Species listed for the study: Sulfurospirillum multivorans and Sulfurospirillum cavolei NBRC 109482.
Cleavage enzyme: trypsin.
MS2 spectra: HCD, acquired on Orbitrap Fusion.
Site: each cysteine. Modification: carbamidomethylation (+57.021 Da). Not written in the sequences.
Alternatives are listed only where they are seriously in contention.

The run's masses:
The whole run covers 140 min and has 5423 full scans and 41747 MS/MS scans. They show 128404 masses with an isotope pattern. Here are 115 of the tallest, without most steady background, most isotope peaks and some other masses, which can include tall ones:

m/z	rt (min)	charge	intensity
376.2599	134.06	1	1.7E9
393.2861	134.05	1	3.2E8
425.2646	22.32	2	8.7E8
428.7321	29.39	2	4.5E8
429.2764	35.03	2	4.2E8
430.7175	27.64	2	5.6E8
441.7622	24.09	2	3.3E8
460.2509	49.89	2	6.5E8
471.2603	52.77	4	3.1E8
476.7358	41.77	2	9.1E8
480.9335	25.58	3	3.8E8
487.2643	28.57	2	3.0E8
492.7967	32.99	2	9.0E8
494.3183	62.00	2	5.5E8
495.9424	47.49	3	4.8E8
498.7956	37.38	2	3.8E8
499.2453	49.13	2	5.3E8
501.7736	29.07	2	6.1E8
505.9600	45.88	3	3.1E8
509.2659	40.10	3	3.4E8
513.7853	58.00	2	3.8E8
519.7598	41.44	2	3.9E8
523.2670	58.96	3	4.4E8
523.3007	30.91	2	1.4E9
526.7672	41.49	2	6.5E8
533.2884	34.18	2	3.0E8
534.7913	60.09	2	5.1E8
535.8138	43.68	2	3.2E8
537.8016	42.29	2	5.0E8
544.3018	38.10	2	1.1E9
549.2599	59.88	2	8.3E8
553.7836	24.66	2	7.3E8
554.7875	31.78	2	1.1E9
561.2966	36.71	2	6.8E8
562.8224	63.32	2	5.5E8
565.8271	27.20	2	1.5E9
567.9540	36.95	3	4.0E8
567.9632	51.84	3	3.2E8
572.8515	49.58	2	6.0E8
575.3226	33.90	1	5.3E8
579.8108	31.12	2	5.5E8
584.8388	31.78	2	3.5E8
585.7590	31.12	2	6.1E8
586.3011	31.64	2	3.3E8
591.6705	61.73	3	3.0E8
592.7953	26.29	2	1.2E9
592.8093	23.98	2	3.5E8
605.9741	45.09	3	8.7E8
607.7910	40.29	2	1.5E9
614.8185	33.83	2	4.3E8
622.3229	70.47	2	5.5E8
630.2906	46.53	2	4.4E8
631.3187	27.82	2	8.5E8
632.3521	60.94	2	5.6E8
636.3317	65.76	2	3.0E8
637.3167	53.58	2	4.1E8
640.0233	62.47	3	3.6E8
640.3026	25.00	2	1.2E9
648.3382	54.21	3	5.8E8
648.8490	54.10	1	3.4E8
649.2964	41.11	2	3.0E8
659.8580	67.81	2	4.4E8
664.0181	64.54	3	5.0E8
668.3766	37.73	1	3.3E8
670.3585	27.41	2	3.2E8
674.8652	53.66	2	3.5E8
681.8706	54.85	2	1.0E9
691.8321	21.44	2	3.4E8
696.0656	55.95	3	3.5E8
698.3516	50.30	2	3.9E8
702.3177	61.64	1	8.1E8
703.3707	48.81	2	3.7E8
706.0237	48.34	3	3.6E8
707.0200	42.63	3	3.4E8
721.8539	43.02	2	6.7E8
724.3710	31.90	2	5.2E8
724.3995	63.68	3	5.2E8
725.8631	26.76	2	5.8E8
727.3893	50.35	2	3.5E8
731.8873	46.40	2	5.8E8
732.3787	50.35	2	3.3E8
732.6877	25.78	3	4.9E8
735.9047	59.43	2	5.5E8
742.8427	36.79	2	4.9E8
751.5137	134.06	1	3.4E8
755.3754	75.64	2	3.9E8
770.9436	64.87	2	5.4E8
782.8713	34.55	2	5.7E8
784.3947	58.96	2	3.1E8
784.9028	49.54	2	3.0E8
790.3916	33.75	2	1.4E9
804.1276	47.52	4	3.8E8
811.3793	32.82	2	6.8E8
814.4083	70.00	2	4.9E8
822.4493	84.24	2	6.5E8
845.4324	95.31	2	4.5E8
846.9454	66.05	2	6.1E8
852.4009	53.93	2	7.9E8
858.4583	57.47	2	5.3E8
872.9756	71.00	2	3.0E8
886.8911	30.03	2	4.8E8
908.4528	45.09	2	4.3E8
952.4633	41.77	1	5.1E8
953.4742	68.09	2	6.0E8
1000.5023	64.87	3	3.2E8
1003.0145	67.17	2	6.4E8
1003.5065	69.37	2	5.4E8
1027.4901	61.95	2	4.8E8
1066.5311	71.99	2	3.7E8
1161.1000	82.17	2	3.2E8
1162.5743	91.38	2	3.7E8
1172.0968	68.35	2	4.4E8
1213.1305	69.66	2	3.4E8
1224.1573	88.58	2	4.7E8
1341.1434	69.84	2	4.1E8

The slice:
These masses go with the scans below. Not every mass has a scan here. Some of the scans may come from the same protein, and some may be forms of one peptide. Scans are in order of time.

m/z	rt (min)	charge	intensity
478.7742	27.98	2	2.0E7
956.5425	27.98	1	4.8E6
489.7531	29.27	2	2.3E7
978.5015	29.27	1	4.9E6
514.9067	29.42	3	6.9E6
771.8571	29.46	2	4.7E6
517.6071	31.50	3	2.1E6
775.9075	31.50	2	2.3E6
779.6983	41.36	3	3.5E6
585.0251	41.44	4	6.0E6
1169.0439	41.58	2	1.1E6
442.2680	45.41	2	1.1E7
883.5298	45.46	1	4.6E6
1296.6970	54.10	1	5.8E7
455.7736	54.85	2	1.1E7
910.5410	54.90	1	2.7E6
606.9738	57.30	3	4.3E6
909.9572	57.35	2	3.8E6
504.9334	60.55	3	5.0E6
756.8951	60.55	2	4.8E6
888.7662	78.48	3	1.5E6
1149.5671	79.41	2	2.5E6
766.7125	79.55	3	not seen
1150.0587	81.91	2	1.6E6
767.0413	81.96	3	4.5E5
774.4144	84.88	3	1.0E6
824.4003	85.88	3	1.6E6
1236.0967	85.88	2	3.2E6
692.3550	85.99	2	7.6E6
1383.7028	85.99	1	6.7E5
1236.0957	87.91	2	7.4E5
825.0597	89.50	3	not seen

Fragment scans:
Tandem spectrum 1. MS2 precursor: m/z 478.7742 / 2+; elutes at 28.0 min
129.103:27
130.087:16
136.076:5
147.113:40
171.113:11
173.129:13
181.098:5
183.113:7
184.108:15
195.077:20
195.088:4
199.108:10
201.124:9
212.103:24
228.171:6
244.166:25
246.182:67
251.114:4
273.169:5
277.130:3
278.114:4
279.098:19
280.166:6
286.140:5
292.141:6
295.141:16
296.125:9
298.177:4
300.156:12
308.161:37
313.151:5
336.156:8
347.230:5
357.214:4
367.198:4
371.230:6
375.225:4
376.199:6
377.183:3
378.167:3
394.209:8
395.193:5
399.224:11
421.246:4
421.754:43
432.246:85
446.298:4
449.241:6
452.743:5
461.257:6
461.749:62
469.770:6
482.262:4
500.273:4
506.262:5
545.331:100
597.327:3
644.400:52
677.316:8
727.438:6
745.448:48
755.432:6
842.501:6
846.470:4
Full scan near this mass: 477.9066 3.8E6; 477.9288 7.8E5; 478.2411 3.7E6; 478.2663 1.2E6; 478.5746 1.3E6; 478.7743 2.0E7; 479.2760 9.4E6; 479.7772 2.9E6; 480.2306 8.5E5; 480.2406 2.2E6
First choice: NPTVIGEVK 99%
Source protein: Phosphomannomutase / phosphoglucomutase (SMUL_2488, A0AA86DYX0)
Matched peaks: 545.331 -> y5, 432.246 -> y4, 246.182 -> y2, 644.400 -> y6, 745.448 -> y7, 421.754 -> y8^2, 147.113 -> y1, 129.103 -> y1-H2O, 212.103 -> b2, 195.077 -> b2-NH3, 295.141 -> b3-H2O, 130.087 -> y1-NH3, 184.108 -> a2, 173.129 -> internal-TV-CO, 300.156 -> internal-IGE, 399.224 -> internal-VIGE, 171.113 -> internal-IG, 199.108 -> internal-PT, 201.124 -> internal-TV, 296.125 -> b3-NH3, 394.209 -> b4-H2O, 183.113 -> internal-TV-H2O, 842.501 -> y8, 727.438 -> y7-H2O, 469.770 -> p-H2O^2, 371.230 -> internal-TVIG, 228.171 -> y2-H2O, 280.166 -> internal-PTV-H2O, 313.151 -> b3, 181.098 -> internal-PT-H2O, 395.193 -> b4-NH3, 286.140 -> internal-GEV, 273.169 -> y5^2, 298.177 -> internal-PTV, 375.225 -> y3, 357.214 -> y3-H2O, 597.327 -> internal-PTVIGE

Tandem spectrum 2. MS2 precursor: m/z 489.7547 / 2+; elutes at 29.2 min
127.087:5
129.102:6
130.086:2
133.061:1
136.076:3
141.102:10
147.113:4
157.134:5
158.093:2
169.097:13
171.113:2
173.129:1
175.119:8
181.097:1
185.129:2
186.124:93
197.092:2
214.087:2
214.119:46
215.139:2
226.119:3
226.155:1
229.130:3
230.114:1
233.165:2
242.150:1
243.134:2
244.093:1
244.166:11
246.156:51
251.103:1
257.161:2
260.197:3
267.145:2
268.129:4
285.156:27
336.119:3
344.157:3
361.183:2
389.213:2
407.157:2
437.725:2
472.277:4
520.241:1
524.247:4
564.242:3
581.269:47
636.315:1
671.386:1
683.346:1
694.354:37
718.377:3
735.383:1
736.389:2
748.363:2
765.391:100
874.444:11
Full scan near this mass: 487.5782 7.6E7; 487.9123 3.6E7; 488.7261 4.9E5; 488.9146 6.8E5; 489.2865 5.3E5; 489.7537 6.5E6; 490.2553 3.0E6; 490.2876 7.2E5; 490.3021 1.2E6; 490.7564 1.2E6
First choice: NVAIGYDAR 99%
Source protein: Phosphomannomutase / phosphoglucomutase (SMUL_2488, A0AA86DYX0)
Matched peaks: 765.391 -> y7, 186.124 -> a2, 246.156 -> y2, 581.269 -> y5, 214.119 -> b2, 694.354 -> y6, 285.156 -> b3, 175.119 -> y1, 157.134 -> internal-AI-CO, 268.129 -> b3-NH3, 524.247 -> y4, 136.076 -> Y immonium, 564.242 -> y5-NH3, 344.157 -> y3-NH3, 229.130 -> y2-NH3, 336.119 -> internal-GYD, 361.183 -> y3, 197.092 -> b2-NH3, 748.363 -> y7-NH3, 267.145 -> b3-H2O, 185.129 -> internal-AI, 158.093 -> y1-NH3, 257.161 -> a3, 171.113 -> internal-VA, 407.157 -> internal-GYDA, 242.150 -> internal-AIG

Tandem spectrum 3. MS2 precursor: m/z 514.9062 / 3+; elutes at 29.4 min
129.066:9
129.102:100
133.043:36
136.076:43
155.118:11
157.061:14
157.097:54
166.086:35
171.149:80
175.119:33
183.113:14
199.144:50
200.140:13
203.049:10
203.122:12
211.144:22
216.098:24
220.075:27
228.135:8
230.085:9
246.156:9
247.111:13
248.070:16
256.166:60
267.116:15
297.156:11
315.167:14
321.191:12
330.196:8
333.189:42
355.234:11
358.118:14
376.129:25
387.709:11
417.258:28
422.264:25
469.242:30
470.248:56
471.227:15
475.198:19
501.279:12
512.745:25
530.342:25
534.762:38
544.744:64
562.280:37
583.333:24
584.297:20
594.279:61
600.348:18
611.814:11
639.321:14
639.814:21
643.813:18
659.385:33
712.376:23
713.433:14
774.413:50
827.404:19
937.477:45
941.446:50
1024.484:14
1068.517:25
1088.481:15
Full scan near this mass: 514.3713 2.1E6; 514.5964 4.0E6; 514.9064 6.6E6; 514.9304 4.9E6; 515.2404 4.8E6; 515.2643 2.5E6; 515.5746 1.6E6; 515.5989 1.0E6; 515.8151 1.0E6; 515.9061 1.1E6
First choice: CSQVMYDEINKR 99%
Source protein: Phosphomannomutase / phosphoglucomutase (SMUL_2488, A0AA86DYX0)
Matched peaks: 774.413 -> y6, 937.477 -> y7, 136.076 -> Y immonium, 534.762 -> y8^2, 133.043 -> a1, 175.119 -> y1, 659.385 -> y5, 469.242 -> y7^2, 417.258 -> y3, 220.075 -> a2, 1068.517 -> y8, 530.342 -> y4, 376.129 -> b3, 639.814 -> y10-NH3^2, 584.297 -> y9^2, 475.198 -> b4, 248.070 -> b2, 315.167 -> internal-SQV, 639.321 -> y10-H2O^2, 358.118 -> b3-H2O, 321.191 -> y5-H2O^2, 297.156 -> internal-SQV-H2O, 387.709 -> y6^2, 330.196 -> y5^2
Likely interfering peptide: GVVVVM(ox)NDEIHSAR [z=3] - 157.097 -> b2, 246.156 -> y2, 256.166 -> b3, 333.189 -> y3, 355.234 -> b4, 470.248 -> y4, 583.333 -> y5, 712.376 -> y6, 827.404 -> y7, 941.446 -> y8, 1088.481 -> y9

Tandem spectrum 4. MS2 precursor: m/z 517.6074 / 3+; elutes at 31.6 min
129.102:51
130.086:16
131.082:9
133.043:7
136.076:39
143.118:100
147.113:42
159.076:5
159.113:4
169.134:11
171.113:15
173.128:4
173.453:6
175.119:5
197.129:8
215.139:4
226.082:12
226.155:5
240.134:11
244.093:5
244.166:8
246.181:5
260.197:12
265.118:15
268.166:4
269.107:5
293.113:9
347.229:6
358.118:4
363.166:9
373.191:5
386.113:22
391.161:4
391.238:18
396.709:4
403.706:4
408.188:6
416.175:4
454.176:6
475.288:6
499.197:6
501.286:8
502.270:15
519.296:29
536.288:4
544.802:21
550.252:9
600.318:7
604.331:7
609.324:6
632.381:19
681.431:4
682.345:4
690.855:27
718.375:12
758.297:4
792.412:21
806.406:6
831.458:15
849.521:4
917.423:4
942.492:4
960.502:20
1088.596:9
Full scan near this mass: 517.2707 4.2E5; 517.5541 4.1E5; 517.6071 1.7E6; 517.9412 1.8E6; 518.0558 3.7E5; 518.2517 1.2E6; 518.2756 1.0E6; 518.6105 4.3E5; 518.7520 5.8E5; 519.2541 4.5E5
First choice: GIYEKELNEQTVK 99%
Source protein: Phosphomannomutase / phosphoglucomutase (SMUL_2488, A0AA86DYX0)
Matched peaks: 143.118 -> a2, 129.102 -> y1-H2O, 147.113 -> y1, 136.076 -> Y immonium, 690.855 -> y11^2, 544.802 -> y9^2, 960.502 -> y8, 130.086 -> y1-NH3, 171.113 -> b2, 831.458 -> y7, 265.118 -> internal-YE-CO, 718.375 -> y6, 1088.596 -> y9, 550.252 -> internal-YEKE, 293.113 -> internal-YE, 604.331 -> y5, 600.318 -> y10-H2O^2, 475.288 -> y4, 609.324 -> y10^2, 347.229 -> y3, 246.181 -> y2, 536.288 -> y9-NH3^2, 942.492 -> y8-H2O, 682.345 -> y11-NH3^2
Likely interfering peptide: ENCIQMIK [z=2] - 244.093 -> b2, 260.197 -> y2, 391.238 -> y3, 519.296 -> y4, 632.381 -> y5, 792.412 -> y6

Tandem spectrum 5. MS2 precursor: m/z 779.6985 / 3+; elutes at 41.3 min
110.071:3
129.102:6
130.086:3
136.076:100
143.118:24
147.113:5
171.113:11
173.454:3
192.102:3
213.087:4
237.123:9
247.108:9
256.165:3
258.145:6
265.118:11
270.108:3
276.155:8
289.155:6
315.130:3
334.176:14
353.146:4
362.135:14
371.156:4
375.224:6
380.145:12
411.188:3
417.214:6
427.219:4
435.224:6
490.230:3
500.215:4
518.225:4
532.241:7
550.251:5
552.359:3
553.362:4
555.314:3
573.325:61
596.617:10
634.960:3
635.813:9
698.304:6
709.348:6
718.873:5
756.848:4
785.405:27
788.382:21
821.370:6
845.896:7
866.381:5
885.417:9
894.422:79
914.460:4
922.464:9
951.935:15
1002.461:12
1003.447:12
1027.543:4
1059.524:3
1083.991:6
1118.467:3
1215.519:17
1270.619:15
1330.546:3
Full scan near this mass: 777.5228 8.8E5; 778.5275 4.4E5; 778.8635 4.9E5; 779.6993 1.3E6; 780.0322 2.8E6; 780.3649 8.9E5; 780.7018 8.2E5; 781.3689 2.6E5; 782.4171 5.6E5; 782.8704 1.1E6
First choice: GLYTDPDGTFPNHHPDPTVEK 99%
Source protein: Phosphomannomutase / phosphoglucomutase (SMUL_2488, A0AA86DYX0)
Matched peaks: 136.076 -> Y immonium, 894.422 -> y16^2, 573.325 -> y5, 785.405 -> y7, 143.118 -> a2, 788.382 -> y14^2, 951.935 -> y17^2, 1270.619 -> y11, 334.176 -> b3, 362.135 -> internal-YTD-H2O, 1002.461 -> y18^2, 380.145 -> internal-YTD, 171.113 -> b2, 265.118 -> internal-YT, 885.417 -> y16-H2O^2, 247.108 -> internal-YT-H2O, 635.813 -> y11^2, 922.464 -> y8, 237.123 -> internal-YT-CO, 276.155 -> y2, 532.241 -> b5-H2O, 845.896 -> y15^2, 435.224 -> b4, 1083.991 -> y19^2, 709.348 -> y12^2, 698.304 -> internal-PNHHPD, 258.145 -> y2-H2O, 417.214 -> b4-H2O, 375.224 -> y3, 129.102 -> y1-H2O, 147.113 -> y1, 550.251 -> b5, 518.225 -> internal-PDGTF, 371.156 -> internal-PDGT, 427.219 -> internal-PTVE, 213.087 -> internal-DP, 555.314 -> y5-H2O, 270.108 -> internal-PDG, 110.071 -> H immonium, 1059.524 -> y9, 130.086 -> y1-NH3, 411.188 -> internal-PDPT

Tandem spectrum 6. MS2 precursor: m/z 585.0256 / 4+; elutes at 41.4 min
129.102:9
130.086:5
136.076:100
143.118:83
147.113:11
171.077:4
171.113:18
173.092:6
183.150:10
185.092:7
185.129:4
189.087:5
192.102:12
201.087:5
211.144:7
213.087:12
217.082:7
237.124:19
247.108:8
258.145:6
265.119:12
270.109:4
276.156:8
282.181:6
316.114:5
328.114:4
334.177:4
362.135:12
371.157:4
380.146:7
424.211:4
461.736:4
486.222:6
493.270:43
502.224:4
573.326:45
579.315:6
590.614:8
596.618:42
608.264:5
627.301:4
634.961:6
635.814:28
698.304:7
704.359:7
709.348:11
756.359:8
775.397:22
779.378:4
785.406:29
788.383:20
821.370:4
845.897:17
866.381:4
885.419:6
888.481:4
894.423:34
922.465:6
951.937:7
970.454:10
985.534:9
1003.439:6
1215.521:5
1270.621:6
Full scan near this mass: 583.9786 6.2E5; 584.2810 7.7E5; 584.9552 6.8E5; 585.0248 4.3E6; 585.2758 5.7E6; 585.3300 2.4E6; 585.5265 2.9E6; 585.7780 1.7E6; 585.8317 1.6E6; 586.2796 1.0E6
The same neutral mass as scan 5, at another charge and at about the same time. Recurring here: scan 5's y8, y11, y11^2, y12^2, y14^2, y15^2, y16^2 and y17^2.
First choice: GLYTDPDGTFPNHHPDPTVEK 99%
Source protein: Phosphomannomutase / phosphoglucomutase (SMUL_2488, A0AA86DYX0)
Matched peaks: 136.076 -> Y immonium, 143.118 -> a2, 573.326 -> y5, 596.618 -> y16^3, 894.423 -> y16^2, 785.406 -> y7, 635.814 -> y11^2, 788.383 -> y14^2, 237.124 -> internal-YT-CO, 171.113 -> b2, 845.897 -> y15^2, 265.119 -> internal-YT, 213.087 -> internal-DP, 362.135 -> internal-YTD-H2O, 709.348 -> y12^2, 147.113 -> y1, 129.102 -> y1-H2O, 247.108 -> internal-YT-H2O, 276.156 -> y2, 185.092 -> internal-DP-CO, 217.082 -> internal-TD, 698.304 -> internal-PNHHPD, 951.937 -> y17^2, 380.146 -> internal-YTD, 634.961 -> y17^3, 922.465 -> y8, 1270.621 -> y11, 885.419 -> y16-H2O^2, 258.145 -> y2-H2O, 486.222 -> internal-PNHH, 189.087 -> internal-TD-CO, 130.086 -> y1-NH3, 779.378 -> y14-H2O^2, 334.177 -> b3, 461.736 -> y8^2, 328.114 -> internal-DPD, 270.109 -> internal-PDG, 371.157 -> internal-PDGT, 424.211 -> y11^3, 627.301 -> y11-NH3^2

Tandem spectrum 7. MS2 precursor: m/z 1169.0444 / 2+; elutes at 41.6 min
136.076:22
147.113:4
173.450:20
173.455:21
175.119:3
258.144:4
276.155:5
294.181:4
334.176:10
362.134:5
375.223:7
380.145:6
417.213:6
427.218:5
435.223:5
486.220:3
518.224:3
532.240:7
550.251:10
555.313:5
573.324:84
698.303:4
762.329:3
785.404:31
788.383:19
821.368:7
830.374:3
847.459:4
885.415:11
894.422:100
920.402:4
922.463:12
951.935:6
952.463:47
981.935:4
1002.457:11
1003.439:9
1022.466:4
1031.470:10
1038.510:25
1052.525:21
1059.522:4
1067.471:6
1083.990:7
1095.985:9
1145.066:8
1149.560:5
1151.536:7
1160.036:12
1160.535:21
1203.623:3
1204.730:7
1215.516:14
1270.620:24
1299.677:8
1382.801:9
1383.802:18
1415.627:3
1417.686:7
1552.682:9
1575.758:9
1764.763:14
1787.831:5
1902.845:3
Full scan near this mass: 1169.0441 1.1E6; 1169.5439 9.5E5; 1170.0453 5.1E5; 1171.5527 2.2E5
Same neutral mass as scan 5, in a different charge state and at about the same time. The peaks in common include scan 5's y8, y9, y11, y14^2, y16^2, y17^2, y18^2 and y19^2.
First choice: GLYTDPDGTFPNHHPDPTVEK 99%
Source protein: Phosphomannomutase / phosphoglucomutase (SMUL_2488, A0AA86DYX0)
Matched peaks: 894.422 -> y16^2, 573.324 -> y5, 785.404 -> y7, 1270.620 -> y11, 136.076 -> Y immonium, 1160.535 -> p-NH3^2, 788.383 -> y14^2, 1764.763 -> b16, 1160.036 -> p-H2O^2, 922.463 -> y8, 885.415 -> y16-H2O^2, 1002.457 -> y18^2, 334.176 -> b3, 550.251 -> b5, 1031.470 -> b19^2, 1575.758 -> y14, 1095.985 -> b20^2, 1552.682 -> b14, 532.240 -> b5-H2O, 1417.686 -> y12, 1083.990 -> y19^2, 375.223 -> y3, 380.145 -> internal-YTD, 951.935 -> y17^2, 417.213 -> b4-H2O, 1067.471 -> b10, 362.134 -> internal-YTD-H2O, 1787.831 -> y16, 427.218 -> internal-PTVE, 276.155 -> y2, 435.223 -> b4, 555.313 -> y5-H2O, 1022.466 -> b19-H2O^2, 698.303 -> internal-PNHHPD, 981.935 -> b18^2, 258.144 -> y2-H2O, 920.402 -> b9, 147.113 -> y1, 1059.522 -> y9, 1415.627 -> b13, 762.329 -> b7, 518.224 -> internal-PDGTF, 1902.845 -> y17, 486.220 -> internal-PNHH

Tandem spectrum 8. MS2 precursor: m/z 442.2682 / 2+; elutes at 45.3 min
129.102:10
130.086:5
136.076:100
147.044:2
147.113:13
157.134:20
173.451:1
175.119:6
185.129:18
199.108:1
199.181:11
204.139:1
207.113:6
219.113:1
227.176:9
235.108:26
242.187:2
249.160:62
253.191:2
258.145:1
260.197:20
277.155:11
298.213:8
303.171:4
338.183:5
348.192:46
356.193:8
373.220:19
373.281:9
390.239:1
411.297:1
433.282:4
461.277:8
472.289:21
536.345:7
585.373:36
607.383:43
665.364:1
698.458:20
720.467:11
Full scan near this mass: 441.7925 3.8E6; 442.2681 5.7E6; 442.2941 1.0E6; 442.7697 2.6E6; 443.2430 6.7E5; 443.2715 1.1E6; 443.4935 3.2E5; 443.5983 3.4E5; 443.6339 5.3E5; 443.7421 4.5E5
First choice: YIAYLIK 99%
Source protein: Phosphomannomutase / phosphoglucomutase (SMUL_2488, A0AA86DYX0)
Matched peaks: 136.076 -> Y immonium, 249.160 -> a2, 348.192 -> b3, 607.383 -> y5, 235.108 -> internal-AY, 157.134 -> internal-IA-CO, 260.197 -> y2, 185.129 -> internal-IA, 147.113 -> y1, 720.467 -> y6, 199.181 -> internal-LI-CO, 277.155 -> b2, 129.102 -> y1-H2O, 373.281 -> y3, 227.176 -> internal-LI, 461.277 -> internal-IAYL, 536.345 -> y4, 207.113 -> internal-AY-CO, 130.086 -> y1-NH3, 242.187 -> y2-H2O, 390.239 -> internal-YLI

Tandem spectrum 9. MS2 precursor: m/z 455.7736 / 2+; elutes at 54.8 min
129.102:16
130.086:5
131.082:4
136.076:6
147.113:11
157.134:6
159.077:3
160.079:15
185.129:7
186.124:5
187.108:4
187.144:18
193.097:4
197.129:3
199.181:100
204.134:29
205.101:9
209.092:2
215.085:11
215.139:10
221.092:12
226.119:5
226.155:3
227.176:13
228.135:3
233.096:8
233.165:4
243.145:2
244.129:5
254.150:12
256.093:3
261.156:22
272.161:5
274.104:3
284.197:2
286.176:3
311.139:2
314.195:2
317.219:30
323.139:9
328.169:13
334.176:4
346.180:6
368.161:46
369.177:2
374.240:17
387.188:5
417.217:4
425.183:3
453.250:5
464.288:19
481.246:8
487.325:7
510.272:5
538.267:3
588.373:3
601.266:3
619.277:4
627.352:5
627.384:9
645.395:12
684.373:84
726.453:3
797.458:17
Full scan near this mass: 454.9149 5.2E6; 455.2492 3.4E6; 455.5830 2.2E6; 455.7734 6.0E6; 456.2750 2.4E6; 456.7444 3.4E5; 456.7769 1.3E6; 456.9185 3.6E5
First choice: LIGYFLGK 99%
Source protein: Phosphomannomutase / phosphoglucomutase (SMUL_2488, A0AA86DYX0)
Matched peaks: 199.181 -> a2, 684.373 -> y6, 368.161 -> internal-GYF, 317.219 -> y3, 204.134 -> y2, 464.288 -> y4, 797.458 -> y7, 129.102 -> y1-H2O, 227.176 -> b2, 221.092 -> internal-GY, 147.113 -> y1, 481.246 -> internal-IGYF, 136.076 -> Y immonium, 627.352 -> y5, 186.124 -> y2-H2O, 130.086 -> y1-NH3, 193.097 -> internal-GY-CO, 334.176 -> y6-NH3^2, 187.108 -> y2-NH3, 311.139 -> internal-YF, 284.197 -> b3

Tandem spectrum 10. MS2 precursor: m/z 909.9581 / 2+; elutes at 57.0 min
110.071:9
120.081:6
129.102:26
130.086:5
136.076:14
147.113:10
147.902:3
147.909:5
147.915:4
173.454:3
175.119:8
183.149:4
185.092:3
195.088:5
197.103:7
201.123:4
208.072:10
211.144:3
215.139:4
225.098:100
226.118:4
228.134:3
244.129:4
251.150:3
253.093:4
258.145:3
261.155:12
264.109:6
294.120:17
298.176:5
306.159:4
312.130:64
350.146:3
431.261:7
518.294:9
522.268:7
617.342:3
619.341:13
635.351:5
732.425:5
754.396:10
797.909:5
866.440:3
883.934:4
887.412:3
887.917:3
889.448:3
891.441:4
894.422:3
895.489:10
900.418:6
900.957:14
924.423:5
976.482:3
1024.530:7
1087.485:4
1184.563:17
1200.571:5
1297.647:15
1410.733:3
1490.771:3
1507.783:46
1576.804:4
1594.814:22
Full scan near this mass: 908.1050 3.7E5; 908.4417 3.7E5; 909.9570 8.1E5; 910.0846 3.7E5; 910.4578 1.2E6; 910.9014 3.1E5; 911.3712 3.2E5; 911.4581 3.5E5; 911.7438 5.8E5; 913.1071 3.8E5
First choice: SHSPILCEYLTSGLNK 99%
Source protein: Phosphomannomutase / phosphoglucomutase (SMUL_2488, A0AA86DYX0)
Matched peaks: 225.098 -> b2, 312.130 -> b3, 1507.783 -> y13, 129.102 -> y1-H2O, 1594.814 -> y14, 294.120 -> b3-H2O, 1184.563 -> y10, 1297.647 -> y11, 136.076 -> Y immonium, 900.957 -> p-H2O^2, 619.341 -> y6, 261.155 -> y2, 147.113 -> y1, 754.396 -> y13^2, 895.489 -> y8, 518.294 -> y5, 110.071 -> H immonium, 1024.530 -> y9, 197.103 -> a2, 522.268 -> b5, 431.261 -> y4, 797.909 -> y14^2, 732.425 -> y7, 635.351 -> b6, 924.423 -> b8, 130.086 -> y1-NH3, 1200.571 -> b10, 298.176 -> internal-SPI, 244.129 -> y2-NH3, 1087.485 -> b9, 1576.804 -> y14-H2O, 183.149 -> internal-PI-CO, 215.139 -> internal-LT, 617.342 -> b6-H2O, 211.144 -> internal-PI, 866.440 -> y15^2, 185.092 -> internal-SP, 1410.733 -> y12, 228.134 -> internal-LN, 258.145 -> internal-SGL

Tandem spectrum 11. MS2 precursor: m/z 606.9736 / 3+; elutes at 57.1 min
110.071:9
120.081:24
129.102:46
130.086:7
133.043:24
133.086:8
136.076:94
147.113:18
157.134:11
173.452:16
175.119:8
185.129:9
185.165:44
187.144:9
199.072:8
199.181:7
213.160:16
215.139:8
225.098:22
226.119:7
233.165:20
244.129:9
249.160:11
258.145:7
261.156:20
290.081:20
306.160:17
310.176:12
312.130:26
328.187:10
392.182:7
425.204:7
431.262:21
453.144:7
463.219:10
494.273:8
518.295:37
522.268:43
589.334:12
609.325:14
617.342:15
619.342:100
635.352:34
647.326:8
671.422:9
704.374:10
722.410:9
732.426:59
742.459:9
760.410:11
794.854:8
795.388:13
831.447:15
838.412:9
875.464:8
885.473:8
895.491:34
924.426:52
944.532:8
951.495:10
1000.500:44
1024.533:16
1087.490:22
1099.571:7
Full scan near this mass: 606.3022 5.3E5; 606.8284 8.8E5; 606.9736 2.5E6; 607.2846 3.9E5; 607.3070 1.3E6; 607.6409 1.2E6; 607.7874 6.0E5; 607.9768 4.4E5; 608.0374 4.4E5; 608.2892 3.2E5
The same neutral mass as scan 10, in a different charge state and at about the same time. The peaks in common include scan 10's y1, y2, y4, y5, y6, y7, y8 and y9.
First choice: SHSPILCEYLTSGLNK 99%
Source protein: Phosphomannomutase / phosphoglucomutase (SMUL_2488, A0AA86DYX0)
Matched peaks: 619.342 -> y6, 136.076 -> Y immonium, 732.426 -> y7, 924.426 -> b8, 129.102 -> y1-H2O, 522.268 -> b5, 518.295 -> y5, 635.352 -> b6, 895.491 -> y8, 312.130 -> b3, 133.043 -> C(cam) immonium, 225.098 -> b2, 1087.490 -> b9, 431.262 -> y4, 261.156 -> y2, 290.081 -> internal-CE, 147.113 -> y1, 1024.533 -> y9, 617.342 -> b6-H2O, 795.388 -> b7, 310.176 -> y6^2, 187.144 -> internal-LT-CO, 110.071 -> H immonium, 244.129 -> y2-NH3, 494.273 -> a5, 215.139 -> internal-LT, 130.086 -> y1-NH3, 453.144 -> internal-CEY, 258.145 -> internal-SGL
Likely interfering peptide: LVDYIALDYK [z=2] - 213.160 -> b2, 328.187 -> b3, 425.204 -> y3, 609.325 -> y5, 722.410 -> y6, 885.473 -> y7, 1000.500 -> y8, 1099.571 -> y9

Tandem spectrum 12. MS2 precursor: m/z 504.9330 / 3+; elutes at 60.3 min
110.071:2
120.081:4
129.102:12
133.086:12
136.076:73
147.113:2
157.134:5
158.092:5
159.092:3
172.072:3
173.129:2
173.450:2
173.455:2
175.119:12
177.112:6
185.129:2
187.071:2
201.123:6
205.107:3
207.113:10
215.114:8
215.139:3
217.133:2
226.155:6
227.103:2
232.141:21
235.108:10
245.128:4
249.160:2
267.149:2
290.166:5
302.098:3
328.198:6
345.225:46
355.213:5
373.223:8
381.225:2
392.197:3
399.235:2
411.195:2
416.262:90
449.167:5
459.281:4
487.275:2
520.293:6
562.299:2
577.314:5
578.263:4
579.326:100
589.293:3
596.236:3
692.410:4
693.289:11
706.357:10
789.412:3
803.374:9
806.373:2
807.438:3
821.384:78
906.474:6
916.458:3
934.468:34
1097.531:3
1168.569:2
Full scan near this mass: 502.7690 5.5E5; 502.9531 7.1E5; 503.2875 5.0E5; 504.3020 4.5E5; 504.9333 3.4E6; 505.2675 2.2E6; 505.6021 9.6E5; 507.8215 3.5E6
First choice: KPFFGEDIYALGR 99%
Source protein: Phosphomannomutase / phosphoglucomutase (SMUL_2488, A0AA86DYX0)
Matched peaks: 579.326 -> y5, 416.262 -> y4, 821.384 -> b7, 136.076 -> Y immonium, 345.225 -> y3, 934.468 -> b8, 232.141 -> y2, 175.119 -> y1, 693.289 -> internal-PFFGED, 207.113 -> internal-YA-CO, 706.357 -> b6, 235.108 -> internal-YA, 803.374 -> b7-H2O, 373.223 -> b3, 215.114 -> y2-NH3, 520.293 -> b4, 328.198 -> y3-NH3, 906.474 -> a8, 226.155 -> b2, 577.314 -> b5, 355.213 -> b3-H2O, 290.166 -> y5^2, 449.167 -> internal-FGED, 158.092 -> y1-NH3, 157.134 -> internal-AL-CO, 120.081 -> F immonium, 692.410 -> y6, 245.128 -> internal-PF, 578.263 -> internal-PFFGE, 302.098 -> internal-GED, 1097.531 -> b9, 392.197 -> internal-PFF, 916.458 -> b8-H2O, 807.438 -> y7, 187.071 -> internal-GE, 217.133 -> internal-PF-CO, 399.235 -> y4-NH3, 185.129 -> internal-AL, 411.195 -> b7^2, 562.299 -> y5-NH3, 1168.569 -> b10

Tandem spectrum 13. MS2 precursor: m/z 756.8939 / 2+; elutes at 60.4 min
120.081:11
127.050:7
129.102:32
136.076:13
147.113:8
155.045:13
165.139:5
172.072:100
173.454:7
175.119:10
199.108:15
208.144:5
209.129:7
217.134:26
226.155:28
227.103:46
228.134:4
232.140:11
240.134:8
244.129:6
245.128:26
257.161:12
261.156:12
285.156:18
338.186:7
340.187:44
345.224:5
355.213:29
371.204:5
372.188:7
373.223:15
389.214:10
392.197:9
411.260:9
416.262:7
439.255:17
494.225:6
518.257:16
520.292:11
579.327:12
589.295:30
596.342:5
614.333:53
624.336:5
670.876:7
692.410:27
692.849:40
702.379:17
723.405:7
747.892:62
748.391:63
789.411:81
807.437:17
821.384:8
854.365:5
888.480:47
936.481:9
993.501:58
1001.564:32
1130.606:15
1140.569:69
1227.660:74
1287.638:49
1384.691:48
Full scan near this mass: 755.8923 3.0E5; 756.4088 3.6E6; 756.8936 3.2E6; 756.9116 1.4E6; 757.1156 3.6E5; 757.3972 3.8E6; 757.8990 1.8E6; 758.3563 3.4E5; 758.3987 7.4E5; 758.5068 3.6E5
Same neutral mass as scan 12, in a different charge state and at about the same time. Shared peaks include that scan's b7, y1, y2, y3, y4, y5, y6 and y7.
First choice: KPFFGEDIYALGR 99%
Source protein: Phosphomannomutase / phosphoglucomutase (SMUL_2488, A0AA86DYX0)
Matched peaks: 1140.569 -> y10, 748.391 -> p-NH3^2, 747.892 -> p-H2O^2, 993.501 -> y9, 1287.638 -> y11, 1384.691 -> y12, 692.849 -> y12^2, 355.213 -> b3-H2O, 226.155 -> b2, 692.410 -> y6, 245.128 -> internal-PF, 217.134 -> internal-PF-CO, 807.437 -> y7, 373.223 -> b3, 136.076 -> Y immonium, 579.327 -> y5, 232.140 -> y2, 120.081 -> F immonium, 520.292 -> b4, 175.119 -> y1, 936.481 -> y8, 392.197 -> internal-PFF, 821.384 -> b7, 209.129 -> b2-NH3, 416.262 -> y4, 345.224 -> y3, 208.144 -> b2-H2O

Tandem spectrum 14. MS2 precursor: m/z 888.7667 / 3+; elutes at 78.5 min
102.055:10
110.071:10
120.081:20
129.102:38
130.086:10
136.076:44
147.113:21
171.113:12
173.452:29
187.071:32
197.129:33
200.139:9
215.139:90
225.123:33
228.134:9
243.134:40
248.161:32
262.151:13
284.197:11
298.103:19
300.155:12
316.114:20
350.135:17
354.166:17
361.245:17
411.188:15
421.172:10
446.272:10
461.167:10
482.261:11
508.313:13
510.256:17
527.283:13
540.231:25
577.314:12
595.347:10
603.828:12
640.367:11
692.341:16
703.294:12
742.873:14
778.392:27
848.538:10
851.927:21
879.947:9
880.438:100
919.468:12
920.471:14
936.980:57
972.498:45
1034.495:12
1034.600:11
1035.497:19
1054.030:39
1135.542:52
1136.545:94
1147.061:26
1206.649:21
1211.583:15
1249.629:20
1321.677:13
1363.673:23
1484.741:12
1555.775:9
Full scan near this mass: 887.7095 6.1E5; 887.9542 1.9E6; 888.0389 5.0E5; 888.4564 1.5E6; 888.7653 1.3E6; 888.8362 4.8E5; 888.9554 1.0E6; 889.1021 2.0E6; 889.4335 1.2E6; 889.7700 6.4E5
First choice: ELEGEYALGFAYDGDADRLAFLTK 99%
Source protein: Phosphomannomutase / phosphoglucomutase (SMUL_2488, A0AA86DYX0)
Matched peaks: 880.438 -> y16^2, 215.139 -> a2, 936.980 -> y17^2, 972.498 -> y18^2, 136.076 -> Y immonium, 243.134 -> b2, 1054.030 -> y19^2, 129.102 -> y1-H2O, 225.123 -> b2-H2O, 187.071 -> internal-EG, 248.161 -> y2, 778.392 -> y14^2, 1147.061 -> y21^2, 540.231 -> b5-H2O, 1206.649 -> y11, 851.927 -> y15^2, 147.113 -> y1, 316.114 -> internal-EGE, 120.081 -> F immonium, 298.103 -> internal-EGE-H2O, 354.166 -> b3-H2O, 361.245 -> y3, 350.135 -> internal-GEY, 411.188 -> b4-H2O, 1211.583 -> y22^2, 742.873 -> y13^2, 508.313 -> y4, 1321.677 -> y12, 300.155 -> internal-LEG, 603.828 -> y11^2, 171.113 -> internal-LG, 703.294 -> b6-H2O, 1484.741 -> y13, 1034.600 -> y9, 421.172 -> internal-GEYA, 102.055 -> a1, 130.086 -> y1-NH3, 848.538 -> y7, 1555.775 -> y14

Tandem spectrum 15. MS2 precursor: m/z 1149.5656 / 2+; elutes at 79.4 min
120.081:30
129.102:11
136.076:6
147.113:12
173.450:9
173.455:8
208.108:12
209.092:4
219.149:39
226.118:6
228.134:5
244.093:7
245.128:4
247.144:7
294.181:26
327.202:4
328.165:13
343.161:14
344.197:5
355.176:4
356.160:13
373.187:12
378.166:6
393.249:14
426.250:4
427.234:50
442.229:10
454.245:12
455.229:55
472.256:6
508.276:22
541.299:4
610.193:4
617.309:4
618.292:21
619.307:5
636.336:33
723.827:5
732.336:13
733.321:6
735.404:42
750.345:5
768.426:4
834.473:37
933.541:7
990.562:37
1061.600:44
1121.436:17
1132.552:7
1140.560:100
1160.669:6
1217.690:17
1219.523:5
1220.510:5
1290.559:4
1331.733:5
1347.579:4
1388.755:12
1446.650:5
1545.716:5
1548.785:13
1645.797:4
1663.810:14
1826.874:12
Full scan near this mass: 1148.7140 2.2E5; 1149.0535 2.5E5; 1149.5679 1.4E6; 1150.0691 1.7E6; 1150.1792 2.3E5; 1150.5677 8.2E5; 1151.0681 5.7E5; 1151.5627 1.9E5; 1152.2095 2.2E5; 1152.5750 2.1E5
First choice: QPFVYDCGNGVAGVVVQDVFK 99%
Source protein: Phosphomannomutase / phosphoglucomutase (SMUL_2488, A0AA86DYX0)
Matched peaks: 1140.560 -> p-H2O^2, 455.229 -> b4-NH3, 1061.600 -> y10, 735.404 -> y6, 219.149 -> internal-FV-CO, 990.562 -> y9, 834.473 -> y7, 636.336 -> y5, 120.081 -> F immonium, 294.181 -> y2, 508.276 -> y4, 618.292 -> b5-NH3, 1217.690 -> y12, 1121.436 -> b10-NH3, 393.249 -> y3, 1663.810 -> y16, 343.161 -> internal-VQD, 356.160 -> b3-NH3, 1548.785 -> y15, 732.336 -> b6-H2O, 454.245 -> b4-H2O, 373.187 -> b3, 208.108 -> b2-H2O, 1388.755 -> y14, 1826.874 -> y17, 147.113 -> y1, 129.102 -> y1-H2O, 442.229 -> internal-VVQD, 247.144 -> internal-FV, 933.541 -> y8, 244.093 -> internal-QD, 472.256 -> b4, 378.166 -> internal-VYD, 733.321 -> b6-NH3, 136.076 -> Y immonium, 1160.669 -> y11, 226.118 -> b2, 1331.733 -> y13, 1219.523 -> b11-H2O, 1220.510 -> b11-NH3, 619.307 -> y5-NH3, 344.197 -> internal-PFV, 1446.650 -> b14-H2O, 1545.716 -> b15-H2O, 750.345 -> b6, 228.134 -> internal-VQ, 327.202 -> internal-VVQ, 355.176 -> b3-H2O, 245.128 -> internal-PF, 1347.579 -> b13-H2O, 617.309 -> b5-H2O, 1290.559 -> b12-H2O, 209.092 -> b2-NH3

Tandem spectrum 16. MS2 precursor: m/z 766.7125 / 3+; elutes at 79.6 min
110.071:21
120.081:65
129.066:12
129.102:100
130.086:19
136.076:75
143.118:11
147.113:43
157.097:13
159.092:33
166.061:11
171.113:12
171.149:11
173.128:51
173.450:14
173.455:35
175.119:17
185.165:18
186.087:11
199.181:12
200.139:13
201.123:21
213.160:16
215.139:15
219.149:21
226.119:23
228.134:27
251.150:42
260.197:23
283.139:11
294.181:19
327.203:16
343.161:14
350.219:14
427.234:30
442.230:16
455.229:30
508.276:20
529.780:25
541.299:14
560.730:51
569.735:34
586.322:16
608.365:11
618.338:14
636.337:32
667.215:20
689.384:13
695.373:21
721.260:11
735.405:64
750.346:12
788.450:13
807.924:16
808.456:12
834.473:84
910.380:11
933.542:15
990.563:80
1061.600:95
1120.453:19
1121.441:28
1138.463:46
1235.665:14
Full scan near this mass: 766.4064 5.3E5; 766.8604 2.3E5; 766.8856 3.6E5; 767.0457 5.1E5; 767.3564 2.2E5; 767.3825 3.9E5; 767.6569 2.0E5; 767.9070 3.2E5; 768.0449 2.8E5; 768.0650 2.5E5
The same neutral mass as scan 15, in a different charge state and at about the same time. Recurring here: scan 15's y2, y4, y5, y6, y7, y8, y9 and y10.
First choice: QPFVYDCGNGVAGVVVQDVFK 99%
Source protein: Phosphomannomutase / phosphoglucomutase (SMUL_2488, A0AA86DYX0)
Matched peaks: 129.102 -> y1-H2O, 1061.600 -> y10, 834.473 -> y7, 990.563 -> y9, 136.076 -> Y immonium, 120.081 -> F immonium, 735.405 -> y6, 1138.463 -> b10, 147.113 -> y1, 636.337 -> y5, 455.229 -> b4-NH3, 1121.441 -> b10-NH3, 228.134 -> internal-VQ, 226.119 -> b2, 508.276 -> y4, 130.086 -> y1-NH3, 294.181 -> y2, 1120.453 -> b10-H2O, 442.230 -> internal-VVQD, 327.203 -> internal-VVQ, 933.542 -> y8, 343.161 -> internal-VQD, 157.097 -> internal-GV, 200.139 -> internal-VQ-CO, 129.066 -> internal-AG, 171.113 -> internal-VA, 750.346 -> b6, 143.118 -> internal-VA-CO, 910.380 -> b7

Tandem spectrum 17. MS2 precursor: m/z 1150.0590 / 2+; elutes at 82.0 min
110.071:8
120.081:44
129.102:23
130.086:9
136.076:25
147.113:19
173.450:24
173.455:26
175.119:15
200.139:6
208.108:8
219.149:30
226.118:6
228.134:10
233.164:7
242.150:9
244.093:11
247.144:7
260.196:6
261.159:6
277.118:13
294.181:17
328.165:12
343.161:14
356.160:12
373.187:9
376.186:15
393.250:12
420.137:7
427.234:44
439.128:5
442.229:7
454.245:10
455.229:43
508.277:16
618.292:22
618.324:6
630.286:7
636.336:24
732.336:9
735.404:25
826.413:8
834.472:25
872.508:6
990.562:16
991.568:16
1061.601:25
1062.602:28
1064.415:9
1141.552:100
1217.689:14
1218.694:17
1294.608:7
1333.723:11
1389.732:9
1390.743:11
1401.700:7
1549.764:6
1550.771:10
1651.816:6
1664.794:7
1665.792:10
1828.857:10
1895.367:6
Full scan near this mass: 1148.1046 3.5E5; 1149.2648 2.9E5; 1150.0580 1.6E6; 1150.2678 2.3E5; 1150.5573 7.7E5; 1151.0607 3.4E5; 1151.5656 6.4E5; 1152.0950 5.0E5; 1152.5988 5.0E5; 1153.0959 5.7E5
Compared with scan 15, the neutral mass is about 0.99 Da heavier. Recurring here: scan 15's y3, y4, y5, y6, y7, y9, y10 and y12. Shifted by that mass: that scan's y14 to 1389.732, y15 to 1549.764, y16 to 1664.794.
First choice: QPFVYDCGN(deam)GVAGVVVQDVFK 98%
Source protein: Phosphomannomutase / phosphoglucomutase (SMUL_2488, A0AA86DYX0)
Matched peaks: 1141.552 -> p-NH3^2, 120.081 -> F immonium, 455.229 -> b4-NH3, 219.149 -> internal-FV-CO, 1062.602 -> y10 13C, 136.076 -> Y immonium, 834.472 -> y7, 1061.601 -> y10, 735.404 -> y6, 636.336 -> y5, 129.102 -> y1-H2O, 618.292 -> b5-NH3, 147.113 -> y1, 1218.694 -> y12 13C, 294.181 -> y2, 991.568 -> y9 13C, 508.277 -> y4, 990.562 -> y9, 1217.689 -> y12, 343.161 -> internal-VQD, 356.160 -> b3-NH3, 393.250 -> y3, 244.093 -> internal-QD, 1390.743 -> y14 13C, 228.134 -> internal-VQ, 1665.792 -> y16 13C, 1550.771 -> y15 13C, 454.245 -> b4-H2O, 1389.732 -> y14, 732.336 -> b6-H2O, 130.086 -> y1-NH3, 373.187 -> b3, 1064.415 -> b9-H2O, 208.108 -> b2-H2O, 247.144 -> internal-FV, 1664.794 -> y16, 442.229 -> internal-VVQD, 226.118 -> b2, 200.139 -> internal-VQ-CO, 618.324 -> y5-H2O, 1549.764 -> y15, 439.128 -> internal-YDC

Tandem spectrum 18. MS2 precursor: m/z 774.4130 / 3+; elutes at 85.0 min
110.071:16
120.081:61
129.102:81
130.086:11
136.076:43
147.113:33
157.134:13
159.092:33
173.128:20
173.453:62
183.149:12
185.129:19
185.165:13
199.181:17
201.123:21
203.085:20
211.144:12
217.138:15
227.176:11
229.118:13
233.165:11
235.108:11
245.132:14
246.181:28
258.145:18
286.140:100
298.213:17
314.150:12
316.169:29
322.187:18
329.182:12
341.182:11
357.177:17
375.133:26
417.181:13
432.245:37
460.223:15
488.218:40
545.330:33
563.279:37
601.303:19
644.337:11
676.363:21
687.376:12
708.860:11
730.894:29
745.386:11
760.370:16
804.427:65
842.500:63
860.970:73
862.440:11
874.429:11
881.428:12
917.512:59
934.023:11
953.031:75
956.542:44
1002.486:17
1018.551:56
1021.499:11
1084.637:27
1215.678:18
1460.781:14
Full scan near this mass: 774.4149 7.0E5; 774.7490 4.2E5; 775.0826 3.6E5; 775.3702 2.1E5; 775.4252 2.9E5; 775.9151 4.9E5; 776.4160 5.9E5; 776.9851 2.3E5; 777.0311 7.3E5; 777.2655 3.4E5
Compared with scan 1, this peptide measures about 1364.68 Da heavier. The peaks in common include scan 1's y1, y2, y4, y5 and y8.
First choice: GDIMAILFSSAMKNPTVIGEVK 99%
Source protein: Phosphomannomutase / phosphoglucomutase (SMUL_2488, A0AA86DYX0)
Matched peaks: 286.140 -> b3, 129.102 -> y1-H2O, 953.031 -> y18^2, 860.970 -> y16^2, 804.427 -> y15^2, 842.500 -> y8, 120.081 -> F immonium, 917.512 -> y17^2, 1018.551 -> y19^2, 956.542 -> y9, 488.218 -> b5, 432.245 -> y4, 545.330 -> y5, 147.113 -> y1, 316.169 -> internal-IMA, 730.894 -> y14^2, 246.181 -> y2, 1084.637 -> y10, 201.123 -> internal-TV, 173.128 -> internal-TV-CO, 203.085 -> internal-MA, 601.303 -> b6, 185.129 -> internal-AI, 258.145 -> a3, 1215.678 -> y11, 199.181 -> internal-IL-CO, 298.213 -> internal-AIL, 217.138 -> internal-IM-CO, 460.223 -> a5, 245.132 -> internal-IM, 1460.781 -> y14, 417.181 -> b4, 157.134 -> internal-AI-CO, 229.118 -> internal-DI, 687.376 -> y13^2, 235.108 -> internal-FS, 227.176 -> internal-IL, 130.086 -> y1-NH3

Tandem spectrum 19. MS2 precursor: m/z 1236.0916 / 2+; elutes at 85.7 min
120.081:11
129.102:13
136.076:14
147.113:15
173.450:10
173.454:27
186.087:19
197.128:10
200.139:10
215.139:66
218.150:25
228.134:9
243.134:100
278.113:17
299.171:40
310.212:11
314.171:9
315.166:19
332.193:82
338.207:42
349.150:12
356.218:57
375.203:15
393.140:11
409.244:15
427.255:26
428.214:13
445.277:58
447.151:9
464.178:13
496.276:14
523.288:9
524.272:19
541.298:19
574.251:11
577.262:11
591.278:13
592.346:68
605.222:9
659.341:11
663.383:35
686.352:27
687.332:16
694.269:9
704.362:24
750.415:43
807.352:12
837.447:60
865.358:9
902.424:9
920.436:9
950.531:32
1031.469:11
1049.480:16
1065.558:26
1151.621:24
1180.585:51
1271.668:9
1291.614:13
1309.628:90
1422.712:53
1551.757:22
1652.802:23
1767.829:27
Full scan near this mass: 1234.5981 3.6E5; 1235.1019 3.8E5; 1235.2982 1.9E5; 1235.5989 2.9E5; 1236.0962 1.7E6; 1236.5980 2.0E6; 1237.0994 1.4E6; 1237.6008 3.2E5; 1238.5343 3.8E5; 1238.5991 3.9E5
First choice: EIIANYDTEIEDDLSSAFINAK 99%
Source protein: Phosphomannomutase / phosphoglucomutase (SMUL_2488, A0AA86DYX0)
Matched peaks: 243.134 -> b2, 1309.628 -> y12, 332.193 -> y3, 592.346 -> y5, 215.139 -> a2, 837.447 -> y8, 445.277 -> y4, 356.218 -> b3, 1422.712 -> y13, 1180.585 -> y11, 750.415 -> y7, 338.207 -> b3-H2O, 299.171 -> internal-IAN, 663.383 -> y6, 950.531 -> y9, 1767.829 -> y16, 686.352 -> b6-H2O, 427.255 -> b4, 1065.558 -> y10, 218.150 -> y2, 704.362 -> b6, 1652.802 -> y15, 1551.757 -> y14, 524.272 -> b5-NH3, 541.298 -> b5, 186.087 -> internal-AN, 315.166 -> y3-NH3, 278.113 -> internal-NY, 687.332 -> b6-NH3, 1049.480 -> b9, 375.203 -> internal-FIN, 147.113 -> y1, 409.244 -> b4-H2O, 136.076 -> Y immonium, 1291.614 -> b11, 464.178 -> internal-ANYD, 129.102 -> y1-H2O, 349.150 -> internal-ANY, 1031.469 -> b9-H2O, 120.081 -> F immonium, 393.140 -> internal-NYD, 200.139 -> y2-H2O, 228.134 -> internal-IN, 920.436 -> b8, 523.288 -> b5-H2O, 902.424 -> b8-H2O

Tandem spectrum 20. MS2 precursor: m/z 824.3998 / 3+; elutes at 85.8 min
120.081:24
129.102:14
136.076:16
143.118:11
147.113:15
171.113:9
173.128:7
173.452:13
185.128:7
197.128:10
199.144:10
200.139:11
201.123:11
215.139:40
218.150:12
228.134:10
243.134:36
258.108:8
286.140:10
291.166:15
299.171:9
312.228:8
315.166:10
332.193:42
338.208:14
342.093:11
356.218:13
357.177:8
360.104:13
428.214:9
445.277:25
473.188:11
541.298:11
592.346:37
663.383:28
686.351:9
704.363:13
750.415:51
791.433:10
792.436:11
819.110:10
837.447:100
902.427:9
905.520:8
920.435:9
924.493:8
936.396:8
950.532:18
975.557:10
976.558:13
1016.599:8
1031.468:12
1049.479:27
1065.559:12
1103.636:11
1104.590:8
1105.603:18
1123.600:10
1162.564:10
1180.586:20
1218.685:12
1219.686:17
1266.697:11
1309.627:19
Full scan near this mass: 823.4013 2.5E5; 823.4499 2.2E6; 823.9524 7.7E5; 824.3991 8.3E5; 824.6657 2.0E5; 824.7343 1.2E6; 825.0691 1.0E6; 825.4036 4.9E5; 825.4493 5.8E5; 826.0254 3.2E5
Same neutral mass as scan 19, in a different charge state and at about the same time. The peaks in common include that scan's y5, y6, y7, y8, y9, y10, y11 and y12.
First choice: EIIANYDTEIEDDLSSAFINAK 99%
Source protein: Phosphomannomutase / phosphoglucomutase (SMUL_2488, A0AA86DYX0)
Matched peaks: 837.447 -> y8, 750.415 -> y7, 332.193 -> y3, 215.139 -> a2, 592.346 -> y5, 243.134 -> b2, 663.383 -> y6, 1049.479 -> b9, 445.277 -> y4, 120.081 -> F immonium, 1180.586 -> y11, 1309.627 -> y12, 950.532 -> y9, 136.076 -> Y immonium, 147.113 -> y1, 129.102 -> y1-H2O, 338.208 -> b3-H2O, 356.218 -> b3, 704.363 -> b6, 360.104 -> internal-EDD, 218.150 -> y2, 1065.559 -> y10, 1031.468 -> b9-H2O, 473.188 -> internal-IEDD, 201.123 -> y2-NH3, 342.093 -> internal-EDD-H2O, 541.298 -> b5, 200.139 -> y2-H2O, 1162.564 -> b10, 228.134 -> internal-IN, 315.166 -> y3-NH3, 920.435 -> b8, 902.427 -> b8-H2O, 686.351 -> b6-H2O, 299.171 -> internal-IAN, 185.128 -> internal-IA

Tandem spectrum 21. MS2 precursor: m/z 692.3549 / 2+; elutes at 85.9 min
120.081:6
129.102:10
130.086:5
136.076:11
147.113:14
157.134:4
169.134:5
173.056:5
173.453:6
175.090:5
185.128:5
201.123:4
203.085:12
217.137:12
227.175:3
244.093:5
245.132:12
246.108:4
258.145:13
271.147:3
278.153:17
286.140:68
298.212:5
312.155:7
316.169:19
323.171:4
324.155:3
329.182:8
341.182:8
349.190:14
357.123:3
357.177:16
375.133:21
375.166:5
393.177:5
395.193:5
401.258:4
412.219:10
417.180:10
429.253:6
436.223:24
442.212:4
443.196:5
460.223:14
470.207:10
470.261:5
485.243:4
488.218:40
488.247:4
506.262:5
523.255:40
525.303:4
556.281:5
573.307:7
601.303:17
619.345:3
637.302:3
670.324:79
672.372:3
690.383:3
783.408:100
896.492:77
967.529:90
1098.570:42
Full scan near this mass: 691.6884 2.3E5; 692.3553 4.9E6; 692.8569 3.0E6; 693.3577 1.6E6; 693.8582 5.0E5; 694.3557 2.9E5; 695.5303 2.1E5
Relative to scan 18, the neutral mass is about 937.52 Da lighter. Shared peaks include that scan's b3, b4, b5, b6 and y1. Moved by the same mass: scan 18's y11 to 278.153 (y2 here), y14 to 523.255 (y5 here).
First choice: GDIMAILFSSAMK 99%
Source protein: Phosphomannomutase / phosphoglucomutase (SMUL_2488, A0AA86DYX0)
Matched peaks: 783.408 -> y7, 967.529 -> y9, 670.324 -> y6, 896.492 -> y8, 286.140 -> b3, 1098.570 -> y10, 523.255 -> y5, 488.218 -> b5, 436.223 -> y4, 316.169 -> internal-IMA, 601.303 -> b6, 278.153 -> y2, 460.223 -> a5, 349.190 -> y3, 147.113 -> y1, 258.145 -> a3, 203.085 -> internal-MA, 245.132 -> internal-IM, 217.137 -> internal-IM-CO, 470.207 -> b5-H2O, 417.180 -> b4, 129.102 -> y1-H2O, 573.307 -> a6, 120.081 -> F immonium, 429.253 -> internal-IMAI, 298.212 -> internal-AIL, 175.090 -> internal-MA-CO, 173.056 -> b2, 185.128 -> internal-AI, 130.086 -> y1-NH3, 393.177 -> internal-FSSA, 157.134 -> internal-AI-CO, 246.108 -> internal-SSA, 227.175 -> internal-IL

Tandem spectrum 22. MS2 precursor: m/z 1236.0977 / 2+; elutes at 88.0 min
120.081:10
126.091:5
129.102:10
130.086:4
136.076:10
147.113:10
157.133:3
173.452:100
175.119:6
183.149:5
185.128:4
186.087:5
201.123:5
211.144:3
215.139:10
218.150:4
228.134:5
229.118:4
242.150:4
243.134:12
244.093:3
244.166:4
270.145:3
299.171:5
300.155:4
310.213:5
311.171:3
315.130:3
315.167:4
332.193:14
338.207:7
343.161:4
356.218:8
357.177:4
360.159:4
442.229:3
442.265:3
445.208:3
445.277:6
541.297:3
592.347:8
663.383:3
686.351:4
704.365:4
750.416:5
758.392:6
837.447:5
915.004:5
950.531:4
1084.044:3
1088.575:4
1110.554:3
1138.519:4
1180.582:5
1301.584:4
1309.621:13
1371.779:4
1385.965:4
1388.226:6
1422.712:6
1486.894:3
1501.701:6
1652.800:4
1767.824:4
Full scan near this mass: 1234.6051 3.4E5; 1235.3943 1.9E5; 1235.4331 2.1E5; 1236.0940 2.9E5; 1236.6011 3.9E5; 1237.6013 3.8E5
The same neutral mass as scan 20, in a different charge state, but 2 min later. Recurring here: scan 20's y4, y5, y6, y7, y8, y9, y11 and y12.
First choice: EIIANYDTEIEDDLSSAFINAK 99%
Source protein: Phosphomannomutase / phosphoglucomutase (SMUL_2488, A0AA86DYX0)
Matched peaks: 332.193 -> y3, 1309.621 -> y12, 243.134 -> b2, 215.139 -> a2, 147.113 -> y1, 136.076 -> Y immonium, 129.102 -> y1-H2O, 120.081 -> F immonium, 592.347 -> y5, 356.218 -> b3, 338.207 -> b3-H2O, 445.277 -> y4, 1422.712 -> y13, 750.416 -> y7, 1180.582 -> y11, 201.123 -> y2-NH3, 299.171 -> internal-IAN, 186.087 -> internal-AN, 837.447 -> y8, 228.134 -> internal-IN, 185.128 -> internal-IA, 130.086 -> y1-NH3, 704.365 -> b6, 950.531 -> y9, 1767.824 -> y16, 229.118 -> internal-DL, 1652.800 -> y15, 218.150 -> y2, 315.167 -> y3-NH3, 686.351 -> b6-H2O, 663.383 -> y6, 541.297 -> b5, 157.133 -> internal-IA-CO

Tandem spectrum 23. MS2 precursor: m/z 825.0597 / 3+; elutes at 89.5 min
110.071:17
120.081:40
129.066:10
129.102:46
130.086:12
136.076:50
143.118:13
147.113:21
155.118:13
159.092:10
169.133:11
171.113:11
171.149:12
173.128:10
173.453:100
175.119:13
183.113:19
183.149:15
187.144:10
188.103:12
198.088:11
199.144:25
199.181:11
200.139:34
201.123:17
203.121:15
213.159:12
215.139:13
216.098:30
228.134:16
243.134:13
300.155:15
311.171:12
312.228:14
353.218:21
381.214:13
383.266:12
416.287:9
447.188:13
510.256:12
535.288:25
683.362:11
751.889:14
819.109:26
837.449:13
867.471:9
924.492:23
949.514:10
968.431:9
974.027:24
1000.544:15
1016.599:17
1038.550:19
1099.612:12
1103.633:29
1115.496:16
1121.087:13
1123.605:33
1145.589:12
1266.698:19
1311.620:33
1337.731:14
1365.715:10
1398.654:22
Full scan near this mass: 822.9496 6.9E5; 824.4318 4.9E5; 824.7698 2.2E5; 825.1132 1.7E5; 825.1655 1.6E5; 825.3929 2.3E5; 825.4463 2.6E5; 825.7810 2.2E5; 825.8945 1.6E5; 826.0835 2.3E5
First choice: EIIAN(deam)YDTEIEDDLSSAFINAK picked at isotope +1 50%; another sequence or form 50%
Source protein: Phosphomannomutase / phosphoglucomutase (SMUL_2488, A0AA86DYX0), if the peptide is right
Matched peaks: 136.076 -> Y immonium, 129.102 -> y1-H2O, 120.081 -> F immonium, 200.139 -> y2-H2O, 147.113 -> y1, 201.123 -> y2-NH3, 837.449 -> y8, 243.134 -> b2, 215.139 -> a2, 130.086 -> y1-NH3

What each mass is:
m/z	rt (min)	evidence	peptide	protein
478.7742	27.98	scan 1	NPTVIGEVK	Phosphomannomutase / phosphoglucomutase (A0AA86DYX0)
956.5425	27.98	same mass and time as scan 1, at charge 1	NPTVIGEVK	Phosphomannomutase / phosphoglucomutase (A0AA86DYX0)
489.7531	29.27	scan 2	NVAIGYDAR	Phosphomannomutase / phosphoglucomutase (A0AA86DYX0)
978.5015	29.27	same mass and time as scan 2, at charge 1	NVAIGYDAR	Phosphomannomutase / phosphoglucomutase (A0AA86DYX0)
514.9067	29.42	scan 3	CSQVMYDEINKR	Phosphomannomutase / phosphoglucomutase (A0AA86DYX0)
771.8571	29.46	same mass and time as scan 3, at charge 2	CSQVMYDEINKR	Phosphomannomutase / phosphoglucomutase (A0AA86DYX0)
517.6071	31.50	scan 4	GIYEKELNEQTVK	Phosphomannomutase / phosphoglucomutase (A0AA86DYX0)
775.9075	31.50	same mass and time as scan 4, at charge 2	GIYEKELNEQTVK	Phosphomannomutase / phosphoglucomutase (A0AA86DYX0)
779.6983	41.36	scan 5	GLYTDPDGTFPNHHPDPTVEK	Phosphomannomutase / phosphoglucomutase (A0AA86DYX0)
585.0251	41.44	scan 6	GLYTDPDGTFPNHHPDPTVEK	Phosphomannomutase / phosphoglucomutase (A0AA86DYX0)
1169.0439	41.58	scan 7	GLYTDPDGTFPNHHPDPTVEK	Phosphomannomutase / phosphoglucomutase (A0AA86DYX0)
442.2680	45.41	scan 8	YIAYLIK	Phosphomannomutase / phosphoglucomutase (A0AA86DYX0)
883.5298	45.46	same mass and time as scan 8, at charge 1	YIAYLIK	Phosphomannomutase / phosphoglucomutase (A0AA86DYX0)
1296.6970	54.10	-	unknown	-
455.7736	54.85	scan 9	LIGYFLGK	Phosphomannomutase / phosphoglucomutase (A0AA86DYX0)
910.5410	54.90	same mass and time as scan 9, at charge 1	LIGYFLGK	Phosphomannomutase / phosphoglucomutase (A0AA86DYX0)
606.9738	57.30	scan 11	SHSPILCEYLTSGLNK	Phosphomannomutase / phosphoglucomutase (A0AA86DYX0)
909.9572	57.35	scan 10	SHSPILCEYLTSGLNK	Phosphomannomutase / phosphoglucomutase (A0AA86DYX0)
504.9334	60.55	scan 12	KPFFGEDIYALGR	Phosphomannomutase / phosphoglucomutase (A0AA86DYX0)
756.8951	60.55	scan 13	KPFFGEDIYALGR	Phosphomannomutase / phosphoglucomutase (A0AA86DYX0)
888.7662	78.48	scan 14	ELEGEYALGFAYDGDADRLAFLTK	Phosphomannomutase / phosphoglucomutase (A0AA86DYX0)
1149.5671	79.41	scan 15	QPFVYDCGNGVAGVVVQDVFK	Phosphomannomutase / phosphoglucomutase (A0AA86DYX0)
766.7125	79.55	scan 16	QPFVYDCGNGVAGVVVQDVFK	Phosphomannomutase / phosphoglucomutase (A0AA86DYX0)
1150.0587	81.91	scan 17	QPFVYDCGN(deam)GVAGVVVQDVFK	Phosphomannomutase / phosphoglucomutase (A0AA86DYX0)
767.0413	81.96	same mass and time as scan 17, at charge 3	QPFVYDCGN(deam)GVAGVVVQDVFK	Phosphomannomutase / phosphoglucomutase (A0AA86DYX0)
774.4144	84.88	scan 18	GDIMAILFSSAMKNPTVIGEVK	Phosphomannomutase / phosphoglucomutase (A0AA86DYX0)
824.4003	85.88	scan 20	EIIANYDTEIEDDLSSAFINAK	Phosphomannomutase / phosphoglucomutase (A0AA86DYX0)
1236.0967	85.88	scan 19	EIIANYDTEIEDDLSSAFINAK	Phosphomannomutase / phosphoglucomutase (A0AA86DYX0)
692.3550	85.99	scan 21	GDIMAILFSSAMK	Phosphomannomutase / phosphoglucomutase (A0AA86DYX0)
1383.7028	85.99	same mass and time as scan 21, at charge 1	GDIMAILFSSAMK	Phosphomannomutase / phosphoglucomutase (A0AA86DYX0)
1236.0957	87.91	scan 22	EIIANYDTEIEDDLSSAFINAK	Phosphomannomutase / phosphoglucomutase (A0AA86DYX0)
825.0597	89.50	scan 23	EIIAN(deam)YDTEIEDDLSSAFINAK picked at isotope +1 (only a guess)	Phosphomannomutase / phosphoglucomutase (A0AA86DYX0), if the peptide is right

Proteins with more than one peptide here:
- Scans 1, 2, 3, 4, 5, 6, 7, 8, 9, 10, 11, 12, 13, 14, 15, 16, 17, 18, 19, 20, 21 and 22: 14 peptides of Phosphomannomutase / phosphoglucomutase (SMUL_2488, A0AA86DYX0). These scans cover residues 12-32, 40-64, 118-152, 155-161, 171-191, 199-219, 227-250 and 256-289 of its 456 residues. Scan 23 may belong here too.